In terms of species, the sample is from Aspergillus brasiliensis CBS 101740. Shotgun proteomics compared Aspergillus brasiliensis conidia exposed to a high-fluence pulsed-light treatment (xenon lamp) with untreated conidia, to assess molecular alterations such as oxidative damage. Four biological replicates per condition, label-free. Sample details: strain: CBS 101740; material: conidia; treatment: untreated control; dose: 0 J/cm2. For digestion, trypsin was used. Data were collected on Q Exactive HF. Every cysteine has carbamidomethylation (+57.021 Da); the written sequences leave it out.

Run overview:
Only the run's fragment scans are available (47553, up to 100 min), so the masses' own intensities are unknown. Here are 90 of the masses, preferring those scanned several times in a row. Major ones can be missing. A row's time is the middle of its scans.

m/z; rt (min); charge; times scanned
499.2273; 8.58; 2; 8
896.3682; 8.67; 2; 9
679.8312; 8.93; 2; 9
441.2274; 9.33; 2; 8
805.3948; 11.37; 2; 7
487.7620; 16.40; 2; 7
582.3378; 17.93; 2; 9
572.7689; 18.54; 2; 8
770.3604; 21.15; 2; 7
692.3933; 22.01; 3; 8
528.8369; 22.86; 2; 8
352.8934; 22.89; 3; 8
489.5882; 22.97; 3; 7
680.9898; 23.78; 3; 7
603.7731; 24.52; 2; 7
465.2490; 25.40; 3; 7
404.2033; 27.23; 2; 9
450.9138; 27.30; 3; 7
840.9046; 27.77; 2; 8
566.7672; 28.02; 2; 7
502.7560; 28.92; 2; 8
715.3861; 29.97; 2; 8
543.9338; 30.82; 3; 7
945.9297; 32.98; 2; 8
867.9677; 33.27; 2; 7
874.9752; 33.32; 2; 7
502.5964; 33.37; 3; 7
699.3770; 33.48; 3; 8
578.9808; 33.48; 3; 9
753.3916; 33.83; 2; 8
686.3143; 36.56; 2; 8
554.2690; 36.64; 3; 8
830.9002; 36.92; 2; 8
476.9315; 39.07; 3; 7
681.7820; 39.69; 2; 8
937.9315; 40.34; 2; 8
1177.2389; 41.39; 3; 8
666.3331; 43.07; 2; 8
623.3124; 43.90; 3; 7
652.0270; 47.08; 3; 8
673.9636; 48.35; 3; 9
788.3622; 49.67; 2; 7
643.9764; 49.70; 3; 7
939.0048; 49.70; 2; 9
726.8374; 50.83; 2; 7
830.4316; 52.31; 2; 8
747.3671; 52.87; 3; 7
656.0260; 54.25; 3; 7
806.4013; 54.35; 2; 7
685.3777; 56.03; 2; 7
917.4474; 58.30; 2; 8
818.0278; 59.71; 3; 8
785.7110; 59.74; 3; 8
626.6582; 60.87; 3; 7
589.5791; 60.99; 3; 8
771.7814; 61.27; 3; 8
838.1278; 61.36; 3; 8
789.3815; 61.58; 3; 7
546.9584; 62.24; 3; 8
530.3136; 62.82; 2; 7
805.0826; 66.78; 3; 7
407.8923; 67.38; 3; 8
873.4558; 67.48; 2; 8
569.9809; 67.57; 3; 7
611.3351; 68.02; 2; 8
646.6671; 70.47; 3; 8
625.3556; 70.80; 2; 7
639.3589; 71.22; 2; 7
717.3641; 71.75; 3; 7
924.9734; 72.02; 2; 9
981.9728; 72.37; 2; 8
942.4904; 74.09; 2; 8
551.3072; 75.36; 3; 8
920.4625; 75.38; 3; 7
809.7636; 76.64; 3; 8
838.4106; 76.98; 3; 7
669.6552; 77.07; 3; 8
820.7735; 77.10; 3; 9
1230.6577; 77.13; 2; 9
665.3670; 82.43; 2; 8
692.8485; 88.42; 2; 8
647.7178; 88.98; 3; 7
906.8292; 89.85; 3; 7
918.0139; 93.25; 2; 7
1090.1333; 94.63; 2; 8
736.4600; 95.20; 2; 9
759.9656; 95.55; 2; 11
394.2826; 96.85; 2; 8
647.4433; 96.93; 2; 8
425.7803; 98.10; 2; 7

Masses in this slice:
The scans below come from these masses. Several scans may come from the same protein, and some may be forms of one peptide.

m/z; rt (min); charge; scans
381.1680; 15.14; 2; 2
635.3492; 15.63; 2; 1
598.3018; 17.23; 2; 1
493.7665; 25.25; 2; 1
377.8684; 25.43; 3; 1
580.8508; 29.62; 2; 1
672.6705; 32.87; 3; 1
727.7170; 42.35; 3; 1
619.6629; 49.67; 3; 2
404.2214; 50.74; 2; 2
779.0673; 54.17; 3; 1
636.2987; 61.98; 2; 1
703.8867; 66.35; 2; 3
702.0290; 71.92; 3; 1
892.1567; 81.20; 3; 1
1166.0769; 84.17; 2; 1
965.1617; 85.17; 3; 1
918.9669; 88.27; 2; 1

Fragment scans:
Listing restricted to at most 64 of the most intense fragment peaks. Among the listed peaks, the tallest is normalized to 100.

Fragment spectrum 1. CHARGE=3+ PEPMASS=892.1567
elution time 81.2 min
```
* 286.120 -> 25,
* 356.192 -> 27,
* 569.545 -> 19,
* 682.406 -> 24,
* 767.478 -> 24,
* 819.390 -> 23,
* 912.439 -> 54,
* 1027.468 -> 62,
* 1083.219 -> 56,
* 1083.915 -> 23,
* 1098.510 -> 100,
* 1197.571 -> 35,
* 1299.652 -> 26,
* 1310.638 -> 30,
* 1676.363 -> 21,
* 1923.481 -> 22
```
Likeliest peptide: LGNAIGKLPGLSIELVADSSTTDVFR picked at isotope +1 (90%)
Protein: Nucleolar protein 58 (ASPBRDRAFT_116204, A0A1L9UW21)
Fragment matches: b4 (356.19), b14^2 (682.41), b8 (767.48), y8 (912.44), y9 (1027.47), y10 (1098.51), y11 (1197.57)

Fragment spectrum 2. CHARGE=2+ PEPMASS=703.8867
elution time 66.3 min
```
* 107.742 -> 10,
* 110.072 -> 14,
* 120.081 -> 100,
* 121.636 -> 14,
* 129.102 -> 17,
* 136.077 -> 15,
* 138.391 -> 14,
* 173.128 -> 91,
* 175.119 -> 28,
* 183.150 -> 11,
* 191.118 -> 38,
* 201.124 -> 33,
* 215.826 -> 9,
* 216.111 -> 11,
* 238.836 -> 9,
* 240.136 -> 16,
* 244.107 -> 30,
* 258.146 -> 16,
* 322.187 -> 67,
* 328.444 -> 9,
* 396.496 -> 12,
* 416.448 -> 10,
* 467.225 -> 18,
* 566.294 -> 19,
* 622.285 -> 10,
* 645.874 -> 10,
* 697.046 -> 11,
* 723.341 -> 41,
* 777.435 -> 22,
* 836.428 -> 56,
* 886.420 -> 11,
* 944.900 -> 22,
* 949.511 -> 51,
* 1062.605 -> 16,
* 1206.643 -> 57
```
Likeliest peptide: TVGSLLLTNADFR (99%)
Protein: Bactericidal permeability-increasing protein (ASPBRDRAFT_136066, A0A1L9U708)
Fragment matches: imm F (120.08), a2 (173.13), y1 (175.12), b2 (201.12), b3-H2O (240.14), b3 (258.15), y2 (322.19), y6 (723.34), y7 (836.43), y8 (949.51), y9 (1062.61), y11 (1206.64)

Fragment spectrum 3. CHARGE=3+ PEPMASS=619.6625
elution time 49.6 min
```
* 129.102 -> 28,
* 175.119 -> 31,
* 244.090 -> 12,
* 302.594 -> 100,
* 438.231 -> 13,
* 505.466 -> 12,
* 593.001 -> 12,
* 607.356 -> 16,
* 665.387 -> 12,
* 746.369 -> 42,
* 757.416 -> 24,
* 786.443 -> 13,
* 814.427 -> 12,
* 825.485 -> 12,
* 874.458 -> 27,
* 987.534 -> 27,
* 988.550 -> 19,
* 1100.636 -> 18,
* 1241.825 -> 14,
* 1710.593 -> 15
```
Likeliest peptide: AGTNGQDLLLKDEVLDR (99%)
Protein: Prephenate dehydrogenase [NADP(+)] (ASPBRDRAFT_51846, A0A1L9UWX2)
Fragment matches: y1 (175.12), y10^2 (607.36), y6 (746.37), y13^2 (757.42), y14^2 (814.43), y7 (874.46), y8 (987.53), y9 (1100.64)

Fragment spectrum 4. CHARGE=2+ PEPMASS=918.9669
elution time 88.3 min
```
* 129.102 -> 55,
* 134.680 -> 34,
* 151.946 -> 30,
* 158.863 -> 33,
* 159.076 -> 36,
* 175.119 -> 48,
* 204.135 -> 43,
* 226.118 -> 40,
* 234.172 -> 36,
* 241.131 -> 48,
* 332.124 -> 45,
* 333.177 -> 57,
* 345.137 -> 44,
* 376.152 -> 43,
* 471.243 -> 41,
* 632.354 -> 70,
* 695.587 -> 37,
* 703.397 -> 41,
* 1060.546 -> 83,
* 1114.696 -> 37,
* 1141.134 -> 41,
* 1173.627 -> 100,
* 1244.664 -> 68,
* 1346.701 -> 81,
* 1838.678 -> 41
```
Likeliest peptide: FDSAATALEEVASLVEGK (90%)
Protein: Nucleolar protein 58 (ASPBRDRAFT_116204, A0A1L9UW21)
Fragment matches: y1-H2O (129.10), internal-SA (159.08), y2 (204.14), b3-H2O (332.12), y3 (333.18), internal-DSAA (345.14), internal-LEEV (471.24), y6 (632.35), y7 (703.40), y10 (1060.55), y11 (1173.63), y12 (1244.66)

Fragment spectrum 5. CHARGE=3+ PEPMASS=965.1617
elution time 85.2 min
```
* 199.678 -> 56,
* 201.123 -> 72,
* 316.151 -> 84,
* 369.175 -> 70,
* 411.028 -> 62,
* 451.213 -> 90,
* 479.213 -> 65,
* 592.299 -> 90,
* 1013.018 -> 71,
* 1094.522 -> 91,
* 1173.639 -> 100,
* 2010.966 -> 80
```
Likeliest peptide: ISDYIIYSVEAGVIDKVVEM[Oxidation]YGPSTK picked at isotope +1 (60%) or another sequence or form (40%)
Protein: Prephenate dehydrogenase [NADP(+)] (ASPBRDRAFT_51846, A0A1L9UWX2), if the peptide is right
Fragment matches: b2 (201.12), b3 (316.15), b4 (479.21), b5 (592.30), y19^2 (1013.02)

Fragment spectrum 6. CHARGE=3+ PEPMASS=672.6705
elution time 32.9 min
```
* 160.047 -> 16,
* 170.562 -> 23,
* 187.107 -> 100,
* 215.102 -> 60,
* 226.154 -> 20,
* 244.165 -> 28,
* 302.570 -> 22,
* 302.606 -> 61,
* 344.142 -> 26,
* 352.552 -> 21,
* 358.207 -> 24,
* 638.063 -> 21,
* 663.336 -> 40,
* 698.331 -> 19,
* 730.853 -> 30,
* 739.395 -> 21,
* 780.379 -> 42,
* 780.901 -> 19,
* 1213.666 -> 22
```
Likeliest peptide: DVEIVSCHSLHGPQVNPK (90%)
Protein: Prephenate dehydrogenase [NADP(+)] (ASPBRDRAFT_51846, A0A1L9UWX2)
Fragment matches: a2 (187.11), b2 (215.10), y2-H2O (226.15), y2 (244.17), b3 (344.14), y3 (358.21), y13^2 (730.85), y7 (739.40)

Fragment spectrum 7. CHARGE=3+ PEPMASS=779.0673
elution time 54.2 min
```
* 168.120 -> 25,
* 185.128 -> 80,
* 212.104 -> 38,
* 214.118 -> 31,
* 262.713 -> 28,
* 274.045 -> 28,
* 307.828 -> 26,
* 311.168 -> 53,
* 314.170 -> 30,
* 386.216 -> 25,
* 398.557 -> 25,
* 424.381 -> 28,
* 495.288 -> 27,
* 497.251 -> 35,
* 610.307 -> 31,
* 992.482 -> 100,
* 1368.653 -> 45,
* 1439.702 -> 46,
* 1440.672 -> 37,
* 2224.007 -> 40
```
Likeliest peptide: ALEASPNVIAVNYPGIDSHPNR picked at isotope +1 (90%)
Protein: cystathionine gamma-lyase (ASPBRDRAFT_195732, A0A1L9UIR6)
Fragment matches: b2 (185.13), internal-PN (212.10), internal-NV (214.12), internal-PNV (311.17), b3 (314.17), y3 (386.22), internal-PNVIA (495.29), y5 (610.31), y9 (992.48), y12 (1368.65), y13 (1439.70)

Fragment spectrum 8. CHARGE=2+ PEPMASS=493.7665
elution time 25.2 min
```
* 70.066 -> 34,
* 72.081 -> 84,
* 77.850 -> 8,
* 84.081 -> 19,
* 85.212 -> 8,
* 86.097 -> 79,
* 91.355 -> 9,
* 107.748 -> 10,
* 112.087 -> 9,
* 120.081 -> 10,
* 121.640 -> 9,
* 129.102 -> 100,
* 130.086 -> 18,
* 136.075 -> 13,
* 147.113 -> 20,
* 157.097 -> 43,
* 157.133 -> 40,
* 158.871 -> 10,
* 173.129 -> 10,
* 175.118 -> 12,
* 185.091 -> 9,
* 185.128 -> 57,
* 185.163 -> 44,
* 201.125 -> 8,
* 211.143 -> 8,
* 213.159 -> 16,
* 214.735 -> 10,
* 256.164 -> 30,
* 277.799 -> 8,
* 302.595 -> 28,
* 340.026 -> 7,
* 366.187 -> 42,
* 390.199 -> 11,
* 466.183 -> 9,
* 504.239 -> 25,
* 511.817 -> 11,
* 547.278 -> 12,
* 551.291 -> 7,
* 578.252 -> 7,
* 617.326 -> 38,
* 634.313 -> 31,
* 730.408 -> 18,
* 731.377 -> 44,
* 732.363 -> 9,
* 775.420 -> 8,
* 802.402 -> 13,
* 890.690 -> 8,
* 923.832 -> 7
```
Likeliest peptide: ALAPSGLSDR (90%)
Protein: Vacuolar protein sorting-associated protein 27 (ASPBRDRAFT_37054, A0A1L9V1J0)
Fragment matches: imm P (70.07), imm L/I (86.10), imm R-NH3 (112.09), a2 (157.13), y1 (175.12), b2 (185.13), b3 (256.16), y7^2 (366.19), y5 (547.28), y6 (634.31), y8 (802.40)

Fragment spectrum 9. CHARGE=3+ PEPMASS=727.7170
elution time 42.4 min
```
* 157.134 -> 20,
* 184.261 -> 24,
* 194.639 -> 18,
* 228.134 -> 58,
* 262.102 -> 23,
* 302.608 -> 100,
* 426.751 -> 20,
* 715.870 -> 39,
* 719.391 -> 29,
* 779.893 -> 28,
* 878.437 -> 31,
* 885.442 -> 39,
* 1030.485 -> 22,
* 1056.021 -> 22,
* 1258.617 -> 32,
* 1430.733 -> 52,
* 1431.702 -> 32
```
Likeliest peptide: GVAIAPNGAPQAQKFEINEAR (90%)
Protein: Nucleolar protein 58 (ASPBRDRAFT_116204, A0A1L9UW21)
Fragment matches: b3 (228.13), y12^2 (715.87), y14^2 (779.89), y7 (878.44), y16^2 (885.44), y12 (1430.73)

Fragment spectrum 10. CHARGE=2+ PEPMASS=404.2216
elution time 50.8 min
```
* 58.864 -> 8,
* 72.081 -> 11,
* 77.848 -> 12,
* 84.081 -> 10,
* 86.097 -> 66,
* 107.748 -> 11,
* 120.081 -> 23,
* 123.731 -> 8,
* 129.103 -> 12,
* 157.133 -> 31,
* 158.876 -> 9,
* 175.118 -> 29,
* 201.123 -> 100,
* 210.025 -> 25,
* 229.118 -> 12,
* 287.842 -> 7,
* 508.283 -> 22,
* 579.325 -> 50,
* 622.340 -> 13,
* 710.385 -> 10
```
Likeliest peptide: DLASFVR (50%) or another sequence or form (50%)
Protein: Bactericidal permeability-increasing protein (ASPBRDRAFT_136066, A0A1L9U708), if the peptide is right
Fragment matches: imm V (72.08), imm L/I (86.10), imm F (120.08), y1 (175.12), a2 (201.12), b2 (229.12), y4 (508.28), y5 (579.33)

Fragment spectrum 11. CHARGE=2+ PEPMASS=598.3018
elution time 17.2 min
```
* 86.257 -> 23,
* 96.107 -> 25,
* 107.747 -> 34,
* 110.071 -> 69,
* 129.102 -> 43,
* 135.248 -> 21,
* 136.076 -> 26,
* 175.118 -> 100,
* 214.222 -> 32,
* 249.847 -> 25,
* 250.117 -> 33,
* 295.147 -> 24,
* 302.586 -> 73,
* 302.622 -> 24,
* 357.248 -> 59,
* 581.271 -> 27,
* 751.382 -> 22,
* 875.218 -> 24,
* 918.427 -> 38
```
Likeliest peptide: no reliable match

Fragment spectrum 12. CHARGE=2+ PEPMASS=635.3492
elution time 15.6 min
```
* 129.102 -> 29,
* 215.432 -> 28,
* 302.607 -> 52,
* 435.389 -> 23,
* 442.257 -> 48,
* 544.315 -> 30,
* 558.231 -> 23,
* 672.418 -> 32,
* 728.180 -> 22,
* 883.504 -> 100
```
Likeliest peptide: ASIDPNKIQQR (90%)
Protein: Bactericidal permeability-increasing protein (ASPBRDRAFT_136066, A0A1L9U708)
Fragment matches: y7^2 (442.26), y4 (544.32), y5 (672.42), y7 (883.50)

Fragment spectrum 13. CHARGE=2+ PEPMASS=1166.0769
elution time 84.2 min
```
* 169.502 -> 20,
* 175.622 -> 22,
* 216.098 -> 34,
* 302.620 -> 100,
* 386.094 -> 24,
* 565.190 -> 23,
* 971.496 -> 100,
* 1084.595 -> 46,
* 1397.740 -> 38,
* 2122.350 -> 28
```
Likeliest peptide: TNWESSDLAEILPEEIEGAVK picked at isotope +1 (60%) or another sequence or form (40%)
Protein: Nucleolar protein 58 (ASPBRDRAFT_116204, A0A1L9UW21), if the peptide is right
Fragment matches: b2 (216.10), y9 (971.50), y10 (1084.60), y13 (1397.74)

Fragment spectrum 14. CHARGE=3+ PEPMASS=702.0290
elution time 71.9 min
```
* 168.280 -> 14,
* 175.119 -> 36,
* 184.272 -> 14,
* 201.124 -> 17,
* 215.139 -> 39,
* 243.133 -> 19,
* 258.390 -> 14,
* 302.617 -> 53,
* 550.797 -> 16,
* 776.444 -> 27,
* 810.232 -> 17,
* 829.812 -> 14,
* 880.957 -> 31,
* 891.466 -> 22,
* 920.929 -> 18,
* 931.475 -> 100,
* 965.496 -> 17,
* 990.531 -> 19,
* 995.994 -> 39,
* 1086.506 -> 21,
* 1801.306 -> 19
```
Likeliest peptide: IETGSNIRQDVDAFLAQAR (90%)
Protein: Bactericidal permeability-increasing protein (ASPBRDRAFT_136066, A0A1L9U708)
Fragment matches: y1 (175.12), a2 (215.14), b2 (243.13), y7 (776.44), y16^2 (880.96), y8 (891.47), y17^2 (931.48), b18^2 (965.50), y9 (990.53), y18^2 (995.99)

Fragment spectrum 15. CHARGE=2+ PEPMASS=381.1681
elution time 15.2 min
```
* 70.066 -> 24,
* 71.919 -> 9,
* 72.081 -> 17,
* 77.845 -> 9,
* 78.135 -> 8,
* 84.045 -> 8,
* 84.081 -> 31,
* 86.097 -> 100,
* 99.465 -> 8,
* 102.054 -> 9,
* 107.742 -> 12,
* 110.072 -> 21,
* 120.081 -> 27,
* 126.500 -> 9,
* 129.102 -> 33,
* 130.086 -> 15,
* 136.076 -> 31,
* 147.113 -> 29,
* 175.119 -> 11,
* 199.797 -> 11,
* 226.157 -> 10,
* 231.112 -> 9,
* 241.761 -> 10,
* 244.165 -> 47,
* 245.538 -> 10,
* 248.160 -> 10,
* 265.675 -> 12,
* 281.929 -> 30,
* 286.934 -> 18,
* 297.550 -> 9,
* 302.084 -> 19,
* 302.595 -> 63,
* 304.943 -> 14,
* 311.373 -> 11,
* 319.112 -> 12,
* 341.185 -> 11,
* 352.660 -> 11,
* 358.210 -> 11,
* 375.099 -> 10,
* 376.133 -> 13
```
Likeliest peptide: no reliable match

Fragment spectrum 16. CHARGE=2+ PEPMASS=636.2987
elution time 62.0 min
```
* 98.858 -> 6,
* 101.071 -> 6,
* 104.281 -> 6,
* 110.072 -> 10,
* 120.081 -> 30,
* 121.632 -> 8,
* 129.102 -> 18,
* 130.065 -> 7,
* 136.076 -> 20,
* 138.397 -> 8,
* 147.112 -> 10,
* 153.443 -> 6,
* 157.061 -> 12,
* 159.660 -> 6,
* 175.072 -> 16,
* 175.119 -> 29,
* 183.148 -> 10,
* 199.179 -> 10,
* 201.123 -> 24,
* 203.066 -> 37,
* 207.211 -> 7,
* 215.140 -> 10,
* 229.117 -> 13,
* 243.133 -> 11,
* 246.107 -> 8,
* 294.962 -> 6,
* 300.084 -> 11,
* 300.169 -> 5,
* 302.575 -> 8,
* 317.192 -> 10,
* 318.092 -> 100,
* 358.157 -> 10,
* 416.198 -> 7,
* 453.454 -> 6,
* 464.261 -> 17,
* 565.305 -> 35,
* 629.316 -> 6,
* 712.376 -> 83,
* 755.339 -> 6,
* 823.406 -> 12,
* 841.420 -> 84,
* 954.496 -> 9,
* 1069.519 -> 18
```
Likeliest peptide: SDDLEFTFAAR (99%)
Protein: Prephenate dehydrogenase [NADP(+)] (ASPBRDRAFT_51846, A0A1L9UWX2)
Fragment matches: imm F (120.08), a2 (175.07), y1 (175.12), internal-DL-CO (201.12), b2 (203.07), internal-LE-CO (215.14), internal-DL (229.12), internal-LE (243.13), b3-H2O (300.08), y3-NH3 (300.17), y3 (317.19), b3 (318.09), internal-DLE (358.16), y4 (464.26), y5 (565.31), y6 (712.38), y7-H2O (823.41), y7 (841.42), y8 (954.50), y9 (1069.52)

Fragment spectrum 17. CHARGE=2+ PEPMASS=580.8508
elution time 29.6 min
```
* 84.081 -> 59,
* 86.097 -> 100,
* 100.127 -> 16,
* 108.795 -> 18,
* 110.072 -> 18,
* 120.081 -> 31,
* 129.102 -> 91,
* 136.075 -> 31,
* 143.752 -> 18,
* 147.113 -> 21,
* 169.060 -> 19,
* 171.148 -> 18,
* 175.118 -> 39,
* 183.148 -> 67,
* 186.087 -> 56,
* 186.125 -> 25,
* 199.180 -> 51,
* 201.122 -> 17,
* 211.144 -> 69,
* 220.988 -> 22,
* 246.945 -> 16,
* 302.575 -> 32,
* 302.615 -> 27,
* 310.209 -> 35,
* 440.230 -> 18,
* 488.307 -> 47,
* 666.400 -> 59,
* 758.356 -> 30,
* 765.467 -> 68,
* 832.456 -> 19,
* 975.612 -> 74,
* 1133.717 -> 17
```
Likeliest peptide: GQPLVLIQHR (98%)
Protein: Prephenate dehydrogenase [NADP(+)] (ASPBRDRAFT_51846, A0A1L9UWX2)
Fragment matches: imm L/I (86.10), imm H (110.07), b2-NH3 (169.06), y1 (175.12), internal-PL-CO (183.15), b2 (186.09), internal-PL (211.14), internal-PLV (310.21), y3 (440.23), y8^2 (488.31), y5 (666.40), y6 (765.47), y8 (975.61)

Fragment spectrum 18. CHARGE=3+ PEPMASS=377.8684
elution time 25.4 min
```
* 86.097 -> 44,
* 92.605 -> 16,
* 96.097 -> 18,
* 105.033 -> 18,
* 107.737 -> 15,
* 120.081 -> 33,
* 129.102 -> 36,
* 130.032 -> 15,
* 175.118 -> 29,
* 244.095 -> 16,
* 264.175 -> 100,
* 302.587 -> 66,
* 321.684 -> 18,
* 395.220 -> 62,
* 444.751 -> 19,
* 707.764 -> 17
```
Likeliest peptide: NEVFDVPRR (99%)
Protein: Bactericidal permeability-increasing protein (ASPBRDRAFT_136066, A0A1L9U708)
Fragment matches: imm F (120.08), y1 (175.12), b2 (244.10), y4^2 (264.18), y5^2 (321.68), y6^2 (395.22), y7^2 (444.75)

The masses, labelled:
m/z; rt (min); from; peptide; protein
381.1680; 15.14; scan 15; unlabelled; -
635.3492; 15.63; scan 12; ASIDPNKIQQR; Bactericidal permeability-increasing protein (A0A1L9U708)
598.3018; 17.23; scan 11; unlabelled; -
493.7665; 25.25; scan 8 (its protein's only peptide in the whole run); ALAPSGLSDR; Vacuolar protein sorting-associated protein 27 (A0A1L9V1J0) (rests on one peptide)
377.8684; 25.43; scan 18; NEVFDVPRR; Bactericidal permeability-increasing protein (A0A1L9U708)
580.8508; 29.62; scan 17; GQPLVLIQHR; Prephenate dehydrogenase [NADP(+)] (A0A1L9UWX2)
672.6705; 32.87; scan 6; DVEIVSCHSLHGPQVNPK; Prephenate dehydrogenase [NADP(+)] (A0A1L9UWX2)
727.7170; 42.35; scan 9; GVAIAPNGAPQAQKFEINEAR; Nucleolar protein 58 (A0A1L9UW21)
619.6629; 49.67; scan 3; AGTNGQDLLLKDEVLDR; Prephenate dehydrogenase [NADP(+)] (A0A1L9UWX2)
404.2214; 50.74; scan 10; DLASFVR (uncertain); Bactericidal permeability-increasing protein (A0A1L9U708), if the peptide is right
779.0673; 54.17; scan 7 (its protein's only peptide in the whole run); ALEASPNVIAVNYPGIDSHPNR picked at isotope +1; cystathionine gamma-lyase (A0A1L9UIR6) (rests on one peptide)
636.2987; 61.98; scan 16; SDDLEFTFAAR; Prephenate dehydrogenase [NADP(+)] (A0A1L9UWX2)
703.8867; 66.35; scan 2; TVGSLLLTNADFR; Bactericidal permeability-increasing protein (A0A1L9U708)
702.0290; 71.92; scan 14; IETGSNIRQDVDAFLAQAR; Bactericidal permeability-increasing protein (A0A1L9U708)
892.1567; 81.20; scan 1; LGNAIGKLPGLSIELVADSSTTDVFR picked at isotope +1; Nucleolar protein 58 (A0A1L9UW21)
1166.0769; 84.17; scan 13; TNWESSDLAEILPEEIEGAVK picked at isotope +1 (uncertain); Nucleolar protein 58 (A0A1L9UW21), if the peptide is right
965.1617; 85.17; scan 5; ISDYIIYSVEAGVIDKVVEM[Oxidation]YGPSTK picked at isotope +1 (uncertain); Prephenate dehydrogenase [NADP(+)] (A0A1L9UWX2), if the peptide is right
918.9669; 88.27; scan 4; FDSAATALEEVASLVEGK; Nucleolar protein 58 (A0A1L9UW21)

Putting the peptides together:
- Scans 1, 4 and 9: 3 peptides of Nucleolar protein 58 (ASPBRDRAFT_116204, A0A1L9UW21). These scans cover residues 51-68, 95-120 and 417-437 of its 581 residues. Scan 13 may belong here too.
- Scans 2, 12, 14 and 18: 4 peptides of Bactericidal permeability-increasing protein (ASPBRDRAFT_136066, A0A1L9U708). These scans cover residues 110-120, 139-151, 381-399 and 727-735 of its 735 residues. Scan 10 may belong here too.
- Scans 3, 6, 16 and 17: 4 peptides of Prephenate dehydrogenase [NADP(+)] (ASPBRDRAFT_51846, A0A1L9UWX2). These scans cover residues 118-145, 281-297 and 373-383 of its 435 residues. Scan 5 may belong here too.